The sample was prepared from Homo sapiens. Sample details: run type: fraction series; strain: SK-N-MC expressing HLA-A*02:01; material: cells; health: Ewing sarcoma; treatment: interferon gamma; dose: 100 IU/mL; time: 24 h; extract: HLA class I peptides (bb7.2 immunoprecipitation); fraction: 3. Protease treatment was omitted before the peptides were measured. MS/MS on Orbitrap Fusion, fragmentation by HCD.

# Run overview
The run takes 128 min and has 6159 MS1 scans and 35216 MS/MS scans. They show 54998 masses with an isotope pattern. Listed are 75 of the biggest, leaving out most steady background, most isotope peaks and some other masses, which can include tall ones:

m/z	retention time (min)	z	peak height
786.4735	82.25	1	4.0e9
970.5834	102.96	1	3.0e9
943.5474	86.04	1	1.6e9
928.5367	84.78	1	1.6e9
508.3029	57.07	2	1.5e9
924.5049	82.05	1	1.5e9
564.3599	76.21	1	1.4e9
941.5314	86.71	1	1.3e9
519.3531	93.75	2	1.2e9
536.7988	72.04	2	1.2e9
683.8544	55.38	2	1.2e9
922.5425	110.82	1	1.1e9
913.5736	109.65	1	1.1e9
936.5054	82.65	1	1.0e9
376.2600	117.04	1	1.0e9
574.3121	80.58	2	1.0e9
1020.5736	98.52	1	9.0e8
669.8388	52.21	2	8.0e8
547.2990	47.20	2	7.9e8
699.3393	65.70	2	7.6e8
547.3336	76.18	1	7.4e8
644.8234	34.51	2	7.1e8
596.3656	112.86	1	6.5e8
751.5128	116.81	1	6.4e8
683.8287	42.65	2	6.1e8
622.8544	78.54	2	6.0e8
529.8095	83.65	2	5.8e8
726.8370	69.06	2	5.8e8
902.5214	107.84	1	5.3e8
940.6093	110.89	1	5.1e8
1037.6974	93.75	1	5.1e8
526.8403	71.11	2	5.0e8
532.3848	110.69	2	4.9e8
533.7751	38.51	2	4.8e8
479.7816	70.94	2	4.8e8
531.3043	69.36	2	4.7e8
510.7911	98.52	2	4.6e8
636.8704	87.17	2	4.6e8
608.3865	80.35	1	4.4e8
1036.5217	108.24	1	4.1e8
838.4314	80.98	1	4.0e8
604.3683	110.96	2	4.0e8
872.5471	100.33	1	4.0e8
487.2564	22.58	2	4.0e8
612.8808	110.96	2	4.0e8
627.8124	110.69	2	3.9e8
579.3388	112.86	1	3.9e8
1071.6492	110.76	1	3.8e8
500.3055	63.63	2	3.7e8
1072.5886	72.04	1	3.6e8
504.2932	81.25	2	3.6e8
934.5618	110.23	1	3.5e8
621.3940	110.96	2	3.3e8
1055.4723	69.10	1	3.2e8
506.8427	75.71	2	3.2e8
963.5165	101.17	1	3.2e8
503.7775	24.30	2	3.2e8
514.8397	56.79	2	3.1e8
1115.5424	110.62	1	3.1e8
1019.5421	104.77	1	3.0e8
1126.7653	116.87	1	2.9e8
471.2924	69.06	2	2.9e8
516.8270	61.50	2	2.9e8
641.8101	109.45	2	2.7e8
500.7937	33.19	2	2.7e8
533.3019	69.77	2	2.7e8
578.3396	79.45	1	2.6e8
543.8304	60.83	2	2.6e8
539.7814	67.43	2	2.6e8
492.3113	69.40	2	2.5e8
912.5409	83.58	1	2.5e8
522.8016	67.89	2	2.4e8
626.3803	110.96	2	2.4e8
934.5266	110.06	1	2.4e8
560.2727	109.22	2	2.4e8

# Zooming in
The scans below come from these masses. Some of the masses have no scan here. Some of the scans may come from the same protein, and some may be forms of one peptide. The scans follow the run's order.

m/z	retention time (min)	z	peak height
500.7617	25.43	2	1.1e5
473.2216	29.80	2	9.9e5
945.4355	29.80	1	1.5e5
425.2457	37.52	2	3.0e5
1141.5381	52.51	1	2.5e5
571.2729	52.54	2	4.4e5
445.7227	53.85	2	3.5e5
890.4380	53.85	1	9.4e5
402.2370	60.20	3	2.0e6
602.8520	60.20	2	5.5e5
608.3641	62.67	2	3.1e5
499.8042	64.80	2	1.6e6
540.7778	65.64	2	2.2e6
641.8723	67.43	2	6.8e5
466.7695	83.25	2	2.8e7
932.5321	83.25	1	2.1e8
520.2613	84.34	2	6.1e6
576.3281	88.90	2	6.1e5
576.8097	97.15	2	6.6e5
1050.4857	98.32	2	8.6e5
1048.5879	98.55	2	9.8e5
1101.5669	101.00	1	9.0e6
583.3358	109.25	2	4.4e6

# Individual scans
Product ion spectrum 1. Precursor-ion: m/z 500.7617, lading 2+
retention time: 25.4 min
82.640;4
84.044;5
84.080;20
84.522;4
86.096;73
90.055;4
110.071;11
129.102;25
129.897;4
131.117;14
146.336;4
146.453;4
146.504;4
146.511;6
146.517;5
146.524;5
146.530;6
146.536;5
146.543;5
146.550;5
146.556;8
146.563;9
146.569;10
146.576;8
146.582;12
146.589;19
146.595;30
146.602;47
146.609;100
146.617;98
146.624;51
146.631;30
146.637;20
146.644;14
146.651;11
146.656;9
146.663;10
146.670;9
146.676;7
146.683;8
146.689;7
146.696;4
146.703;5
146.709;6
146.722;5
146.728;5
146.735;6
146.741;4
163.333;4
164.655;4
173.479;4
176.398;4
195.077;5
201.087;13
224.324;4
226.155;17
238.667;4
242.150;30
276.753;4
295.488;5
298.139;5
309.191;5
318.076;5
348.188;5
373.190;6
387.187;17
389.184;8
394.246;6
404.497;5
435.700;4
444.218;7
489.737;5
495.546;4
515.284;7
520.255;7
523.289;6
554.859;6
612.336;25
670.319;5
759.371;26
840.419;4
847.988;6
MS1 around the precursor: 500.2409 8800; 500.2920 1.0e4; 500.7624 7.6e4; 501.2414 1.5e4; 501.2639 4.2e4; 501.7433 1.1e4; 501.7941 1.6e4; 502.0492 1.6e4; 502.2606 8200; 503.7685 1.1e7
Best candidate: IQM(+15.99)PKPAEA, 99%
Explained peaks: 84.04 = immonium E-H2O, 84.08 = immonium K-NH3, 86.10 = immonium L/I, 90.06 = y1, 201.09 = y2-H2O, 242.15 = b2, 298.14 = internal PAE, 373.19 = internal M(+15.99)PK, 387.19 = y4, 389.18 = b3, 394.25 = internal PKPA, 444.22 = y8++, 515.28 = y5, 523.29 = internal PKPAE, 612.34 = y6, 759.37 = y7

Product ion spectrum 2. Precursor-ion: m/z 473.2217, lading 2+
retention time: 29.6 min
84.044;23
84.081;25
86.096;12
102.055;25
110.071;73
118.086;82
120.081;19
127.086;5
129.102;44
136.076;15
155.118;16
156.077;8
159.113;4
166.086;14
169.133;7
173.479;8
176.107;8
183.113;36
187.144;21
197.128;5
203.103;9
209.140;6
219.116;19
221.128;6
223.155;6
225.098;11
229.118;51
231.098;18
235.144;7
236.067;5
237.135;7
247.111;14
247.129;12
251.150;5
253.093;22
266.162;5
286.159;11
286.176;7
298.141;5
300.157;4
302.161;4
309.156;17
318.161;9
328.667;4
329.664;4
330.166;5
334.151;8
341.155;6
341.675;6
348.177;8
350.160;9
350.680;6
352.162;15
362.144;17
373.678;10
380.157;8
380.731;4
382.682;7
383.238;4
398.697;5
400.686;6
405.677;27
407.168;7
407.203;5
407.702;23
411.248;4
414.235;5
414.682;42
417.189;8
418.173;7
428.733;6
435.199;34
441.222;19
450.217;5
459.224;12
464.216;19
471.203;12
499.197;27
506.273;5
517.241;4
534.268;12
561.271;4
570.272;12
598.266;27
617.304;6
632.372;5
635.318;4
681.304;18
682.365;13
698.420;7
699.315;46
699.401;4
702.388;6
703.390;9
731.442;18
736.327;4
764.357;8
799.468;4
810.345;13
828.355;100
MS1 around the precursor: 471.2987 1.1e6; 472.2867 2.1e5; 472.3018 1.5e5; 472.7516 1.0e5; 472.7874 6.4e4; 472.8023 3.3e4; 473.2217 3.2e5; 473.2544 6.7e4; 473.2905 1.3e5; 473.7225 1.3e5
Best candidate: M(+15.99)VDHVTEV, 99%
Explained peaks: 84.04 = immonium E-H2O, 102.06 = immonium E, 110.07 = immonium H, 118.09 = y1, 183.11 = b2-CH4SO, 203.10 = internal TE-CO, 209.14 = internal HV-CO, 219.12 = a2, 225.10 = internal DH-CO, 229.12 = y2-H2O, 231.10 = internal TE, 237.14 = internal HV, 247.11 = b2, 247.13 = y2, 253.09 = internal DH, 298.14 = b3-CH4SO, 330.17 = y3-H2O, 341.16 = b6-H2O++, 348.18 = y3, 350.16 = b6++, 352.16 = internal VDH, 405.68 = b7-H2O++, 414.68 = b7++, 435.20 = b4-CH4SO, 441.22 = p-CH4SO++, 464.22 = p-H2O++, 471.20 = a4, 499.20 = b4, 534.27 = b5-CH4SO, 570.27 = a5, 598.27 = b5, 635.32 = b6-CH4SO, 681.30 = b6-H2O, 699.32 = b6, 764.36 = b7-CH4SO, 810.35 = b7-H2O, 828.36 = b7

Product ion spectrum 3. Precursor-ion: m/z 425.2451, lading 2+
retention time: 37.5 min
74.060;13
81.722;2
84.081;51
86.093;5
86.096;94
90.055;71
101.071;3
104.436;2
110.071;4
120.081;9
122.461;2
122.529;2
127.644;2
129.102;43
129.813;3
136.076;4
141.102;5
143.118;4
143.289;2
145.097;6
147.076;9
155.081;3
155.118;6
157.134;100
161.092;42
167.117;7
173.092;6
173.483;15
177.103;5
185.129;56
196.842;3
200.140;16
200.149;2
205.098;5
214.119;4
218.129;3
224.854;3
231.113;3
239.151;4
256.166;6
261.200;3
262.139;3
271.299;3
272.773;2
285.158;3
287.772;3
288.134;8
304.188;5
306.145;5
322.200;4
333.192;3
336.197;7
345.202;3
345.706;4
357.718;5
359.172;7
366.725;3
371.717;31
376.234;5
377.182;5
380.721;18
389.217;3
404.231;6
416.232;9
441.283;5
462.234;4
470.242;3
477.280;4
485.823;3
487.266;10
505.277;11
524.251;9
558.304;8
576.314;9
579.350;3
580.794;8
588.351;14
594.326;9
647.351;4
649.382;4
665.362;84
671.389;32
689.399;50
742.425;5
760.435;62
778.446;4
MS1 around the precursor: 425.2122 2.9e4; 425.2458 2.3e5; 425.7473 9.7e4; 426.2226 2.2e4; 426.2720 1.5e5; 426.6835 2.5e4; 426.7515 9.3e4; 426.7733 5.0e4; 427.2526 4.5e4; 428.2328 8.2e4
Best candidate: ALAKGFTAA, 99%
Explained peaks: 74.06 = immonium T, 84.08 = immonium K-NH3, 86.10 = immonium L/I, 90.06 = y1, 120.08 = immonium F, 145.10 = internal TA-CO, 155.08 = internal TA-H2O, 157.13 = a2, 161.09 = y2, 167.12 = b2-H2O, 173.09 = internal TA, 177.10 = internal GF-CO, 185.13 = b2, 200.14 = internal AK, 205.10 = internal GF, 256.17 = b3, 262.14 = y3, 288.13 = internal GFT-H2O, 306.15 = internal GFT, 333.19 = internal KGF, 336.20 = b7-H2O++, 345.20 = b7++, 371.72 = b8-H2O++, 377.18 = internal GFTA, 380.72 = b8++, 404.23 = internal AKGF, 441.28 = b5, 576.31 = y6-H2O, 588.35 = b6, 594.33 = y6, 647.35 = y7-H2O, 665.36 = y7, 671.39 = b7-H2O, 689.40 = b7, 742.43 = b8-H2O, 760.44 = b8, 778.45 = y8

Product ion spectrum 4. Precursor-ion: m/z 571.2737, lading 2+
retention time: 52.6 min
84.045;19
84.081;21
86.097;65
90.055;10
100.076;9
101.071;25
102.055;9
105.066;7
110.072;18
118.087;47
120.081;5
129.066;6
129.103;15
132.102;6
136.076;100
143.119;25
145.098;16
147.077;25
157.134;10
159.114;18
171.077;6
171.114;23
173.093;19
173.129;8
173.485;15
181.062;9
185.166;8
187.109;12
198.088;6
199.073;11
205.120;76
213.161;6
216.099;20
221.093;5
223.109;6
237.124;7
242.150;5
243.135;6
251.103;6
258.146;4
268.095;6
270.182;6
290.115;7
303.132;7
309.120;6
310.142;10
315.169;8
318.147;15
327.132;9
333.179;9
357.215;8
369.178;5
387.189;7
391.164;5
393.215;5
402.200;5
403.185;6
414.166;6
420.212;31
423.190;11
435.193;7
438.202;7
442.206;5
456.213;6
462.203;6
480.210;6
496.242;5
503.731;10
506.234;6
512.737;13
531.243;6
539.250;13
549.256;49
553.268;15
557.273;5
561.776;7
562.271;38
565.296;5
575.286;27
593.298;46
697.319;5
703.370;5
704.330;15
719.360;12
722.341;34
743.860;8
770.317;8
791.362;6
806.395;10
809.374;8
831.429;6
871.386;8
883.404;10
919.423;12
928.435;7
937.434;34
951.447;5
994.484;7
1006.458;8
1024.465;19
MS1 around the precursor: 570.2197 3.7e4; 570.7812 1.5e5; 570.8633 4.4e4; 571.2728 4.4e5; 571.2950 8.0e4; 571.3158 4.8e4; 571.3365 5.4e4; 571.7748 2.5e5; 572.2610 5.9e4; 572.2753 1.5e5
Best candidate: ATYSGLESQSV, 99%
Explained peaks: 84.05 = immonium E-H2O, 86.10 = immonium L/I, 100.08 = y1-H2O, 101.07 = immonium Q, 102.06 = immonium E, 118.09 = y1, 136.08 = immonium Y, 143.12 = internal GL-CO, 145.10 = a2, 171.11 = internal GL, 173.09 = b2, 187.11 = y2-H2O, 198.09 = internal SQ-H2O, 205.12 = y2, 216.10 = internal SQ, 223.11 = internal YS-CO, 243.14 = internal LE, 251.10 = internal YS, 258.15 = internal SGL, 303.13 = internal SQS, 315.17 = y3-H2O, 318.15 = b3-H2O, 333.18 = y3, 387.19 = internal SGLE, 402.20 = y4-H2O, 403.19 = y4-NH3, 420.21 = y4, 423.19 = b4, 462.20 = b5-H2O, 480.21 = b5, 531.24 = y5-H2O, 549.26 = y5, 562.27 = p-H2O++, 575.29 = b6-H2O, 593.30 = b6, 704.33 = b7-H2O, 719.36 = y7, 722.34 = b7, 791.36 = b8-H2O, 806.40 = y8, 809.37 = b8, 919.42 = b9-H2O, 937.43 = b9, 951.45 = y9-H2O, 1006.46 = b10-H2O, 1024.47 = b10

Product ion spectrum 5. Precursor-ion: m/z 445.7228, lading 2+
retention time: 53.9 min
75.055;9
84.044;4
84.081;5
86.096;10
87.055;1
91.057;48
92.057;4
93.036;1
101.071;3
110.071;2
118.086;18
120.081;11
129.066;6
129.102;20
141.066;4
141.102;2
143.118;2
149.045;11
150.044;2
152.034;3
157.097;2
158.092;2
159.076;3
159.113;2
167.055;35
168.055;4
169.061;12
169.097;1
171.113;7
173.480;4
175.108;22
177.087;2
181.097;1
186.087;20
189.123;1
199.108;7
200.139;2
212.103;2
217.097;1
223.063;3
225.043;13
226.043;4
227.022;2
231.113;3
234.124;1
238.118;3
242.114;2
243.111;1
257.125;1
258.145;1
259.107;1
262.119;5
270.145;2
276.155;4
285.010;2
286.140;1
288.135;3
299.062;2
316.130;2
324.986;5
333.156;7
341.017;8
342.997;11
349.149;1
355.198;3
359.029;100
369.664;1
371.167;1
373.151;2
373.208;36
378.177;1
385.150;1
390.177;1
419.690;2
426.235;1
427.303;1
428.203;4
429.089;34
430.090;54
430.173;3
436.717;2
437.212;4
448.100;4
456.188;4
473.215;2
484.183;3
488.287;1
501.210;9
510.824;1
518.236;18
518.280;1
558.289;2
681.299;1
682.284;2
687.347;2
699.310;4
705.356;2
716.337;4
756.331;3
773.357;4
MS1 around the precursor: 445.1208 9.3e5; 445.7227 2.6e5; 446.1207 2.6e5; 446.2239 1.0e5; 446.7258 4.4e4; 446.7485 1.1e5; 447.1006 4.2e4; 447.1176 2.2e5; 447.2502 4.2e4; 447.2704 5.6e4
Best candidate: GQFNAPTGV, 99%
Explained peaks: 84.04 = immonium Q-NH3, 87.06 = immonium N, 101.07 = immonium Q, 118.09 = y1, 120.08 = immonium F, 157.10 = y2-H2O, 158.09 = a2, 169.06 = b2-NH3, 175.11 = y2, 186.09 = b2, 258.15 = y3-H2O, 270.15 = internal APT, 276.16 = y3, 316.13 = b3-NH3, 333.16 = b3, 355.20 = y4-H2O, 373.21 = y4, 390.18 = internal QFN, 426.24 = y5-H2O, 430.17 = b4-NH3, 436.72 = p-H2O++, 437.21 = p-NH3++, 501.21 = b5-NH3, 518.24 = b5, 558.29 = y6, 687.35 = y7-H2O, 699.31 = b7-NH3, 705.36 = y7, 716.34 = b7, 756.33 = b8-NH3, 773.36 = b8

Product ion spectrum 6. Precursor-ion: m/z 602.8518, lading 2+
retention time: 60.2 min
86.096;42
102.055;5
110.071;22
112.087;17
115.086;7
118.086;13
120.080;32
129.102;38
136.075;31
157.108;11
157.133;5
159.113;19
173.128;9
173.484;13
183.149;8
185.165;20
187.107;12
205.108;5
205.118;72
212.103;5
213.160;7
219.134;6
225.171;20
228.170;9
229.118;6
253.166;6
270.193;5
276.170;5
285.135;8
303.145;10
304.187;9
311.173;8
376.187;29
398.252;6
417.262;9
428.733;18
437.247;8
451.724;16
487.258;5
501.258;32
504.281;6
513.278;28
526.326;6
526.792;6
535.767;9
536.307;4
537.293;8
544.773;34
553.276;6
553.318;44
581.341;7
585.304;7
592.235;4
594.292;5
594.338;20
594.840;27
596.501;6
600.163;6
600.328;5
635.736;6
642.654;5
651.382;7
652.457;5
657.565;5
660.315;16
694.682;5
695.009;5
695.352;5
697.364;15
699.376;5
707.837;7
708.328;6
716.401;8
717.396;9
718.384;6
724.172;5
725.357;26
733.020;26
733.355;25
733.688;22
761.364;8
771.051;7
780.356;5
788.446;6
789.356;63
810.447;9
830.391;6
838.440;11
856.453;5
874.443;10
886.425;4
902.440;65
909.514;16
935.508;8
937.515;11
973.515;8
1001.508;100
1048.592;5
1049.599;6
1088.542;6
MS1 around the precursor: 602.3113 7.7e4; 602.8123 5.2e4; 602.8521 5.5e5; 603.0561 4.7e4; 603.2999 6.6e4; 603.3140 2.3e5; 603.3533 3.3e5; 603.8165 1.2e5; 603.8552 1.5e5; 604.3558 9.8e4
Best candidate: RLFHYRITV, 99%
Explained peaks: 86.10 = immonium L/I, 110.07 = immonium H, 112.09 = immonium R-NH3, 118.09 = y1, 120.08 = immonium F, 136.08 = immonium Y, 219.13 = y2, 253.17 = b2-NH3, 270.19 = b2, 417.26 = b3, 428.73 = b6-NH3++, 437.25 = b6++, 536.31 = b4-H2O, 537.29 = b4-NH3, 594.34 = p-NH3++, 594.84 = p-NH3++ isotope, 651.38 = y5, 699.38 = b5-H2O, 717.40 = b5, 788.45 = y6, 856.45 = b6-NH3, 935.51 = y7, 1048.59 = y8, 1049.60 = y8 isotope
Apparently also in the isolation window: RQLDM(+15.99)ELVSV (2+), giving 205.12 = y2, 304.19 = y3, 398.25 = b3, 513.28 = b4, 660.32 = b5, 789.36 = b6, 902.44 = b7, 1001.51 = b8, 1088.54 = b9

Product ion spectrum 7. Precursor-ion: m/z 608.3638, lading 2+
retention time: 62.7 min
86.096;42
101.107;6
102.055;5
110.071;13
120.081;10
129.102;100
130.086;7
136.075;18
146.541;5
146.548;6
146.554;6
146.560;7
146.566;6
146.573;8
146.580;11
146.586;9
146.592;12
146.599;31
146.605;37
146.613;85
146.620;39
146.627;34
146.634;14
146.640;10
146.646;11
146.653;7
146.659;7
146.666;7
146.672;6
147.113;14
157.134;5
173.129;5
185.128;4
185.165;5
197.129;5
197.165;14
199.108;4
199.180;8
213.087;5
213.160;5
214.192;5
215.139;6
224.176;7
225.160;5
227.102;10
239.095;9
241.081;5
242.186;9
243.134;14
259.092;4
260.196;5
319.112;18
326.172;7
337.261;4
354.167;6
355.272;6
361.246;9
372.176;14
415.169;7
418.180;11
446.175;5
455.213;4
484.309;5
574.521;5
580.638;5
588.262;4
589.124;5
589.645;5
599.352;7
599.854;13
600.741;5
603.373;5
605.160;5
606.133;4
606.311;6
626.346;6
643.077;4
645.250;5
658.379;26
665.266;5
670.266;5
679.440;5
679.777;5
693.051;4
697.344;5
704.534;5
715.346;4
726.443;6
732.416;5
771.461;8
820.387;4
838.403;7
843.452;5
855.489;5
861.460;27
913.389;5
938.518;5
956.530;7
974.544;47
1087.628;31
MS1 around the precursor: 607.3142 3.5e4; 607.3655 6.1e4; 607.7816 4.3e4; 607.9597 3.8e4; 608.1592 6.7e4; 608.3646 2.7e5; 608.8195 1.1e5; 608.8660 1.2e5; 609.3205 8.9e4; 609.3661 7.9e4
Best candidate: KLIEELETLK, 99%
Explained peaks: 86.10 = immonium L/I, 101.11 = a1, 102.06 = immonium E, 129.10 = y1-H2O, 130.09 = y1-NH3, 147.11 = y1, 214.19 = a2, 224.18 = b2-H2O, 225.16 = b2-NH3, 242.19 = b2, 260.20 = y2, 337.26 = b3-H2O, 354.17 = internal IEE-H2O, 355.27 = b3, 361.25 = y3, 372.18 = internal IEE, 484.31 = b4, 599.35 = p-H2O++, 599.85 = p-NH3++, 603.37 = y5, 726.44 = b6, 732.42 = y6, 843.45 = y7-H2O, 855.49 = b7, 861.46 = y7, 938.52 = b8-H2O, 956.53 = b8, 974.54 = y8, 1087.63 = y9

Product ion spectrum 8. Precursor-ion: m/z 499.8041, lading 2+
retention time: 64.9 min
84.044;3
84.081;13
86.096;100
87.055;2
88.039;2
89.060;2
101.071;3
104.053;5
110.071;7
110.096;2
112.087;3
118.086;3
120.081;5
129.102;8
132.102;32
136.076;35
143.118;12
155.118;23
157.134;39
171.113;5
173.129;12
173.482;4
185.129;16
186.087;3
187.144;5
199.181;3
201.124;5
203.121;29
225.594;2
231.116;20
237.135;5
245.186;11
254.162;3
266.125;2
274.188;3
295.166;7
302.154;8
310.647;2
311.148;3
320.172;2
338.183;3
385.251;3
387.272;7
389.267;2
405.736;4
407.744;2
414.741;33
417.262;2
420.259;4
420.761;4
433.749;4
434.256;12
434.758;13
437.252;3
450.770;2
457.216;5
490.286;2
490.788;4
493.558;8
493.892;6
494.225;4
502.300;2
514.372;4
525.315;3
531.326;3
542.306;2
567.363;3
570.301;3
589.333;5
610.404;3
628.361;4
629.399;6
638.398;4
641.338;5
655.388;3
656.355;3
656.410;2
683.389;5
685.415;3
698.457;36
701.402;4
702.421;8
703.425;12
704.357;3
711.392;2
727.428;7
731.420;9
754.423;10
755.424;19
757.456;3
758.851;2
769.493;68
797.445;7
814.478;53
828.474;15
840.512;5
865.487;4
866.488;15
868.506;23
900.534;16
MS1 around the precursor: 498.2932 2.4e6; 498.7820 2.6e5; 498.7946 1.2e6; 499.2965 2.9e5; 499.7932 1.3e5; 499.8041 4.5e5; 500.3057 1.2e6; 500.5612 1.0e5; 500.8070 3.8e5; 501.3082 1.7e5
Best candidate: ALGQDRILI, 99%
Explained peaks: 84.04 = immonium Q-NH3, 86.10 = immonium L/I, 88.04 = immonium D, 101.07 = immonium Q, 112.09 = immonium R-NH3, 132.10 = y1, 157.13 = a2, 185.13 = b2, 245.19 = y2, 407.74 = y7++, 434.26 = b8++, 434.76 = b8++ isotope, 457.22 = internal GQDR, 514.37 = y4, 629.40 = y5, 641.34 = b6, 754.42 = b7, 757.46 = y6, 797.45 = y7-NH3, 814.48 = y7
Apparently also in the isolation window: VMAPRTVLL (2+), giving 231.12 = b2, 302.15 = b3, 656.36 = b6, 698.46 = y6, 755.42 = b7, 769.49 = y7, 868.51 = b8, 900.53 = y8

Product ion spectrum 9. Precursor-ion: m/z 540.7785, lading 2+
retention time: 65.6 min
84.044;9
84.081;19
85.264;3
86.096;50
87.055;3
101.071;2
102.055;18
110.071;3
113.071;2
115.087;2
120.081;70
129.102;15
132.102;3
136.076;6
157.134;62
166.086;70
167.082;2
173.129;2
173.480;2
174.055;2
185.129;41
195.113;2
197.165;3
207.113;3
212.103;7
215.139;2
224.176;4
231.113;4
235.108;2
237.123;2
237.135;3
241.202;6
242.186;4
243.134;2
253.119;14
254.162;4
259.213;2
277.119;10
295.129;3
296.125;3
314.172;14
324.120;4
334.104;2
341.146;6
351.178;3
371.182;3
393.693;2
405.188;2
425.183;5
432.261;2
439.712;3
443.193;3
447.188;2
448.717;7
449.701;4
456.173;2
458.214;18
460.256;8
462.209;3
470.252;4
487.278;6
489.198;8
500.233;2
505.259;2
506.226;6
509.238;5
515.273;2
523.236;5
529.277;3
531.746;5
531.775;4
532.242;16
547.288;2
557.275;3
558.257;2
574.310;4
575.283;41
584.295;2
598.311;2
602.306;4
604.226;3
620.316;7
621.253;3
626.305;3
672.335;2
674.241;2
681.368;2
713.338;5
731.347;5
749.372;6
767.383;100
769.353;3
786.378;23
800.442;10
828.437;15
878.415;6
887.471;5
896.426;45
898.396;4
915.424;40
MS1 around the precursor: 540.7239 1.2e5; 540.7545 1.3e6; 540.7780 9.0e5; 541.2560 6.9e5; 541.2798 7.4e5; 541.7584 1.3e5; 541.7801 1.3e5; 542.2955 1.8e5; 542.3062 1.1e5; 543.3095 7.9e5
Best candidate: ALEPRGGFSF, 99%
Explained peaks: 84.04 = immonium E-H2O, 86.10 = immonium L/I, 102.06 = immonium E, 120.08 = immonium F, 157.13 = a2, 166.09 = y1, 185.13 = b2, 215.14 = internal LE-CO, 235.11 = y2-H2O, 243.13 = internal LE, 253.12 = y2, 254.16 = internal PR, 314.17 = b3, 439.71 = y8-H2O++, 448.72 = y8++, 505.26 = y9++, 515.27 = internal PRGGF, 531.78 = p-H2O++, 602.31 = internal PRGGFS, 681.37 = b7, 749.37 = y7-H2O, 767.38 = y7, 800.44 = a8, 828.44 = b8, 878.42 = y8-H2O, 896.43 = y8

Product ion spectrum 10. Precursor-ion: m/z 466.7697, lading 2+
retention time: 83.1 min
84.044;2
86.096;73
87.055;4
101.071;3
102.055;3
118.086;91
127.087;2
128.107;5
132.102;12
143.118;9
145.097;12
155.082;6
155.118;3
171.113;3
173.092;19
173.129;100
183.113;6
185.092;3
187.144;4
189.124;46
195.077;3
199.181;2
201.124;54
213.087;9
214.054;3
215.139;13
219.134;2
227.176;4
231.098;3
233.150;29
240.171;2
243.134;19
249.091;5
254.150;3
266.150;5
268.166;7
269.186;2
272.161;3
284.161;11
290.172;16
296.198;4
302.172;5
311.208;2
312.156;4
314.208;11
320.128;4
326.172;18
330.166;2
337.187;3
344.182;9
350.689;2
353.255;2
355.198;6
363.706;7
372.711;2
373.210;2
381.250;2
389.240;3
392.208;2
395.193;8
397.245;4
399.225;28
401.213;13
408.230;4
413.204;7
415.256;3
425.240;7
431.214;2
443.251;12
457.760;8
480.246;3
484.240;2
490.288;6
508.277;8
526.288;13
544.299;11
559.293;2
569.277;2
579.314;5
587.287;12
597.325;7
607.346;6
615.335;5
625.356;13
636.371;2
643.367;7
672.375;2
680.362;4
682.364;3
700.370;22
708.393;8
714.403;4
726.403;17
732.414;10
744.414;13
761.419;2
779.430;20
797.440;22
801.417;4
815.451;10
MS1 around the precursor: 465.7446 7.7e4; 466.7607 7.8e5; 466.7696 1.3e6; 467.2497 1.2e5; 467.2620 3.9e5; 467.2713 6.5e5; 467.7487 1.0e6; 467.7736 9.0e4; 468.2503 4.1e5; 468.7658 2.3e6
Best candidate: SILETVTAV, 99%
Explained peaks: 84.04 = immonium E-H2O, 86.10 = immonium L/I, 102.06 = immonium E, 118.09 = y1, 145.10 = internal TA-CO, 155.08 = internal TA-H2O, 171.11 = y2-H2O, 173.09 = internal TA, 173.13 = a2, 183.11 = b2-H2O, 189.12 = y2, 199.18 = internal IL-CO, 201.12 = b2, 213.09 = internal ET-H2O, 215.14 = internal LE-CO, 227.18 = internal IL, 231.10 = internal ET, 243.13 = internal LE, 272.16 = y3-H2O, 284.16 = internal TVT-H2O, 290.17 = y3, 296.20 = b3-H2O, 302.17 = internal TVT, 312.16 = internal ETV-H2O, 314.21 = b3, 326.17 = internal LET-H2O, 330.17 = internal ETV, 344.18 = internal LET, 373.21 = internal TVTA, 389.24 = y4, 415.26 = a4, 425.24 = b4-H2O, 431.21 = internal ETVT, 443.25 = b4, 457.76 = p-H2O++, 490.29 = y5, 526.29 = b5-H2O, 544.30 = b5, 625.36 = b6-H2O, 643.37 = b6, 714.40 = y7-H2O, 726.40 = b7-H2O, 732.41 = y7, 744.41 = b7, 797.44 = b8-H2O, 815.45 = b8

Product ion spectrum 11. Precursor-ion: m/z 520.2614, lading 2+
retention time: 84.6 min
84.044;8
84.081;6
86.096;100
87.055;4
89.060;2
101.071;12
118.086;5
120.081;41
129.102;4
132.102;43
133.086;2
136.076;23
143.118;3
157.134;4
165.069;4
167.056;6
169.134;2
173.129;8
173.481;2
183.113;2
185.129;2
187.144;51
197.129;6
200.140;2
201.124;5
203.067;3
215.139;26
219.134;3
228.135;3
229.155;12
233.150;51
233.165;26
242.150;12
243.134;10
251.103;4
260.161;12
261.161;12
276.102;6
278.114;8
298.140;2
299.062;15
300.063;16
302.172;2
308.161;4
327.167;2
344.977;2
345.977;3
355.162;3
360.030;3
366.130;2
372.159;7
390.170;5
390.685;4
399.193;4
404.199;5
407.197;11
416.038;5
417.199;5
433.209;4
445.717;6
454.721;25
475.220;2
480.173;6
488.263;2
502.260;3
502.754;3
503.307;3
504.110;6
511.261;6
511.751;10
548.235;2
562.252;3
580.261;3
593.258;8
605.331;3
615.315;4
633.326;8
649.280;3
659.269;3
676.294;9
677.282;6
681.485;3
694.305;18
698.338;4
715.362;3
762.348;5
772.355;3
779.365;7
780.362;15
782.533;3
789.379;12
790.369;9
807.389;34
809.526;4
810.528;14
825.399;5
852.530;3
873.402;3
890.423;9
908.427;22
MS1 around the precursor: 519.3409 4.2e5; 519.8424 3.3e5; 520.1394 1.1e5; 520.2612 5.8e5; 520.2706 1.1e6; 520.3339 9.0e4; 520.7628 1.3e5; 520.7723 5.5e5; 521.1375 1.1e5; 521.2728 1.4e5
Best candidate: FLGDSIM(+15.99)QL, 99%
Explained peaks: 84.04 = immonium Q-NH3, 86.10 = immonium L/I, 101.07 = immonium Q, 120.08 = immonium F, 132.10 = y1, 233.17 = a2, 242.15 = y2-H2O, 243.13 = y2-NH3, 260.16 = y2, 261.16 = b2, 390.17 = y3-NH3, 407.20 = y3, 433.21 = b4, 488.26 = p-CH4SO++, 511.26 = p-H2O++, 511.75 = p-NH3++, 605.33 = a6, 615.32 = b6-H2O, 633.33 = b6, 715.36 = y7-CH4SO, 762.35 = b7-H2O, 779.37 = y7, 780.36 = b7, 908.43 = b8

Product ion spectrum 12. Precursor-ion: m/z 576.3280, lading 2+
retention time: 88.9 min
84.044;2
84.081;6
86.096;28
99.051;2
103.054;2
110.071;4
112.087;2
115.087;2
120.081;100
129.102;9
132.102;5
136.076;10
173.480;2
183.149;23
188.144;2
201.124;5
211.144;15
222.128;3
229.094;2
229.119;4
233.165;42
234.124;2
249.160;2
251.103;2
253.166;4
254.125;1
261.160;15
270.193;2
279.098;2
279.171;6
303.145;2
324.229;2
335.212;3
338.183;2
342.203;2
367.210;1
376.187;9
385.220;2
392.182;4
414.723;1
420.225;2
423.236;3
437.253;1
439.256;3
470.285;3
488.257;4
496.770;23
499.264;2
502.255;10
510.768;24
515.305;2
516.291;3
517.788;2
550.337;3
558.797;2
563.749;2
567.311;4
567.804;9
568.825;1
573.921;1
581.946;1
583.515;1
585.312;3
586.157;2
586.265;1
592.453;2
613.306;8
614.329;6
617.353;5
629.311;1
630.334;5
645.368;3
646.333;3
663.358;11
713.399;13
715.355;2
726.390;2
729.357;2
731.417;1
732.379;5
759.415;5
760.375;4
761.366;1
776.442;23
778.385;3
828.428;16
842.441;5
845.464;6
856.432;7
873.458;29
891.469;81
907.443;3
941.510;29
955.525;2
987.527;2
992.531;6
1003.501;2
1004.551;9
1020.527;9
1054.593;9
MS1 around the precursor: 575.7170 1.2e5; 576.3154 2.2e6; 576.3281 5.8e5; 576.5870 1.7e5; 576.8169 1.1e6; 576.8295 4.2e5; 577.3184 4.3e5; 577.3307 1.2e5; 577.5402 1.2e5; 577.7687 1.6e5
Best candidate: PLLDYIYRV, 99%
Explained peaks: 86.10 = immonium L/I, 112.09 = immonium R-NH3, 136.08 = immonium Y, 183.15 = a2, 211.14 = b2, 324.23 = b3, 342.20 = internal LLD, 392.18 = internal LDY, 420.23 = y3-NH3, 437.25 = y3, 439.26 = b4, 517.79 = b8++, 550.34 = y4, 713.40 = y5, 828.43 = y6, 941.51 = y7, 1054.59 = y8
Apparently also in the isolation window: FLDLRNNFL (2+), giving 132.10 = y1, 261.16 = b2, 279.17 = y2, 376.19 = b3, 663.36 = y5, 759.42 = b6, 776.44 = y6, 873.46 = b7, 891.47 = y7, 1004.55 = y8, 1020.53 = b8

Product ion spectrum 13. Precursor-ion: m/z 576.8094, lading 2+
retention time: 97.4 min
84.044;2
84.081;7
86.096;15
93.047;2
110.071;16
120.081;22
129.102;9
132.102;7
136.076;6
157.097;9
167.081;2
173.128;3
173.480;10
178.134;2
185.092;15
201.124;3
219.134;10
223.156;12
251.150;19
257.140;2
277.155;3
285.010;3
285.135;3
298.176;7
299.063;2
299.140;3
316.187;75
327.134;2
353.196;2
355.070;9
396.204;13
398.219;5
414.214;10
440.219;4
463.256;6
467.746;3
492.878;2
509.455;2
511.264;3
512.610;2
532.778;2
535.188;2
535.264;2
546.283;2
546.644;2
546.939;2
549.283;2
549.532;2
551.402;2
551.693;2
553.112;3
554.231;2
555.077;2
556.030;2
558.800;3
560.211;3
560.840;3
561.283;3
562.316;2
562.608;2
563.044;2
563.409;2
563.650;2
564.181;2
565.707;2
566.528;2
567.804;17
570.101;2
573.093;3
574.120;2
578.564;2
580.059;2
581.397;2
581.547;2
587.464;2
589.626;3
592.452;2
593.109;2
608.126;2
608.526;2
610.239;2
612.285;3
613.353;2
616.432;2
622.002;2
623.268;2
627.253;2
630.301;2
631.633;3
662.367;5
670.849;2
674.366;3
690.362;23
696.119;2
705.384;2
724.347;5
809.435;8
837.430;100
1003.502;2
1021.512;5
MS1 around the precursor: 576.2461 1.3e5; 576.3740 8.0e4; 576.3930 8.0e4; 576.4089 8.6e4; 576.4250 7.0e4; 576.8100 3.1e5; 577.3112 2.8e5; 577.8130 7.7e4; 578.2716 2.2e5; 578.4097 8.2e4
Best candidate: HLYYLFPSL, 99%
Explained peaks: 86.10 = immonium L/I, 110.07 = immonium H, 120.08 = immonium F, 132.10 = y1, 136.08 = immonium Y, 157.10 = internal PS-CO, 167.08 = internal PS-H2O, 185.09 = internal PS, 201.12 = y2-H2O, 219.13 = y2, 223.16 = a2, 251.15 = b2, 277.16 = internal LY, 298.18 = y3-H2O, 299.14 = internal YY-CO, 316.19 = y3, 327.13 = internal YY, 396.20 = b3-H2O, 414.21 = b3, 440.22 = internal LYY, 463.26 = y4, 467.75 = b7++, 511.26 = b8++, 567.80 = p-H2O++, 662.37 = a5, 690.36 = b5, 809.44 = a6, 837.43 = b6, 1003.50 = b8-H2O, 1021.51 = b8

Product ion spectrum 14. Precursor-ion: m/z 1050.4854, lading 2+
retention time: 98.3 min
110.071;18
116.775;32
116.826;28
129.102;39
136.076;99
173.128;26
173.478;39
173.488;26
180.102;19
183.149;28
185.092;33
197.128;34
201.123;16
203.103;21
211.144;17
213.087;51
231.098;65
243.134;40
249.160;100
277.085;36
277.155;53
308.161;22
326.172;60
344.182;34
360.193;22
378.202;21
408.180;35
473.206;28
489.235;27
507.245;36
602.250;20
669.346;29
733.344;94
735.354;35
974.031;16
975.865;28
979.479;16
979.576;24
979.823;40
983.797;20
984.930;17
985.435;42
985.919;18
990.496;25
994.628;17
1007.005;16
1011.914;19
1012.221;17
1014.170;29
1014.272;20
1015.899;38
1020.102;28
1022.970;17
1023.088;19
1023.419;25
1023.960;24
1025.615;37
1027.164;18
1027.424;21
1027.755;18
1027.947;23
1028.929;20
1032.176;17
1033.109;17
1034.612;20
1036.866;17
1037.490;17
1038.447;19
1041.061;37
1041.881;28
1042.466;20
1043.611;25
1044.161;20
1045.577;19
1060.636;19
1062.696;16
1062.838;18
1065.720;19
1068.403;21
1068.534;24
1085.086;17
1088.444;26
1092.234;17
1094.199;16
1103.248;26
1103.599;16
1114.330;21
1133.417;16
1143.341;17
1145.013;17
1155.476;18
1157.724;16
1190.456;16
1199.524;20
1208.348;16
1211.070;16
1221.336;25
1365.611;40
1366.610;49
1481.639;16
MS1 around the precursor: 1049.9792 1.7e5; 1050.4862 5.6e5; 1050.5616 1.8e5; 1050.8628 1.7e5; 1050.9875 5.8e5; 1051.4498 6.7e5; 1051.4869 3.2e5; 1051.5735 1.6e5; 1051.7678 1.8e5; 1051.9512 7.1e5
Best candidate: no peptide assigned

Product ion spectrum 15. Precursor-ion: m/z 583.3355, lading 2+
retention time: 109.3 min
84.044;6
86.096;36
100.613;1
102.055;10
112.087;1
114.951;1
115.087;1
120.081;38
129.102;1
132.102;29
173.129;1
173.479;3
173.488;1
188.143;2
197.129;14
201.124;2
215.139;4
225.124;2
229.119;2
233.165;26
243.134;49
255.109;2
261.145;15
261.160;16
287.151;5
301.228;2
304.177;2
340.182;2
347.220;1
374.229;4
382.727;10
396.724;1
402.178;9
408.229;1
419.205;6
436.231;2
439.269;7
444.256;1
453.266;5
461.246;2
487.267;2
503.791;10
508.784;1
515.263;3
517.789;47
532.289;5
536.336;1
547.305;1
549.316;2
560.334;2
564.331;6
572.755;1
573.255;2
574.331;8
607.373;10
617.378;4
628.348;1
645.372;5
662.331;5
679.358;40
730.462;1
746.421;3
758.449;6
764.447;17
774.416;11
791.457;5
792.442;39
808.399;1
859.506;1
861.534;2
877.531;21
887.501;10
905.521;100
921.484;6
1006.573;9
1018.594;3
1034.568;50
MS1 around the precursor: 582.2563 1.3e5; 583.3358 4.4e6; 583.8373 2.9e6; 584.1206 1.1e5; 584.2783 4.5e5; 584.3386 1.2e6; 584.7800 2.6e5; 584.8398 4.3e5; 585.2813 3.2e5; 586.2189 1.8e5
Best candidate: FLFRDILEL, 99%
Explained peaks: 84.04 = immonium E-H2O, 86.10 = immonium L/I, 102.06 = immonium E, 112.09 = immonium R-NH3, 120.08 = immonium F, 132.10 = y1, 201.12 = internal DI-CO, 229.12 = internal DI, 233.17 = a2, 243.13 = y2-H2O, 261.15 = y2, 261.16 = b2, 304.18 = internal FR, 340.18 = b5++, 374.23 = y3, 396.72 = b6++, 408.23 = b3, 419.21 = internal FRD, 453.27 = b7++, 508.78 = b8-H2O++, 517.79 = b8++, 532.29 = internal LFRD, 536.34 = a4, 547.31 = b4-NH3, 564.33 = b4, 574.33 = p-H2O++, 662.33 = b5-NH3, 679.36 = b5, 758.45 = y6, 764.45 = a6, 792.44 = b6, 877.53 = a7, 905.52 = b7, 1006.57 = a8, 1018.59 = y8, 1034.57 = b8

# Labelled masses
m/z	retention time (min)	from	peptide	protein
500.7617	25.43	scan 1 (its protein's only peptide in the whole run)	IQM(+15.99)PKPAEA	SEPTIN9 (rests on one peptide)
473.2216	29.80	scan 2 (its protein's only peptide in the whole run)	M(+15.99)VDHVTEV	SRA1 (rests on one peptide)
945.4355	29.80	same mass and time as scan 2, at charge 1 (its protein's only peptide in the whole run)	M(+15.99)VDHVTEV	SRA1 (rests on one peptide)
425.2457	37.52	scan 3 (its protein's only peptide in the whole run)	ALAKGFTAA	PYCR1 (rests on one peptide)
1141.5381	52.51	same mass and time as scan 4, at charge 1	ATYSGLESQSV	HNRNPF
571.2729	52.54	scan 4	ATYSGLESQSV	HNRNPF
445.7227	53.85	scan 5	GQFNAPTGV	TRIM2 (or a close relative)
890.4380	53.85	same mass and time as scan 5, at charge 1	GQFNAPTGV	TRIM2 (or a close relative)
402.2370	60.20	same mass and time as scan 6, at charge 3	RLFHYRITV	DROSHA
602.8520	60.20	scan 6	RLFHYRITV	DROSHA
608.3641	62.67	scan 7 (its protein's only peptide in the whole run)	KLIEELETLK	CREM (rests on one peptide)
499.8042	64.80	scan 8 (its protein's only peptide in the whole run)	ALGQDRILI	DDT (rests on one peptide)
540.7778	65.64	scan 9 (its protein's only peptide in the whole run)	ALEPRGGFSF	PSMB10 (rests on one peptide)
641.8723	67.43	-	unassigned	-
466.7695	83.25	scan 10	SILETVTAV	TRIM2
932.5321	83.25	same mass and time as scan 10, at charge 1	SILETVTAV	TRIM2
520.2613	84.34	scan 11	FLGDSIM(+15.99)QL	DROSHA
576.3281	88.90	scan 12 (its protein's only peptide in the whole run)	PLLDYIYRV	RALGAPA2 (rests on one peptide)
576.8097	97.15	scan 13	HLYYLFPSL	DROSHA
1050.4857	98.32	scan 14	unassigned	-
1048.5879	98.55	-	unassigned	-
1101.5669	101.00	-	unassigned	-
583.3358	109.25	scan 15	FLFRDILEL	DROSHA

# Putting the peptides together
- Scans 5 and 10: 2 peptides of Tripartite motif-containing protein 2 (TRIM2, Q9C040). These scans cover residues 102-110 and 667-675 of its 744 residues. 1 of the peptides could also come from a close relative.
- Scans 6, 11, 13 and 15: 4 peptides of Ribonuclease 3 (DROSHA, Q9NRR4). These scans cover residues 570-578, 651-659, 983-991 and 1148-1156 of its 1374 residues.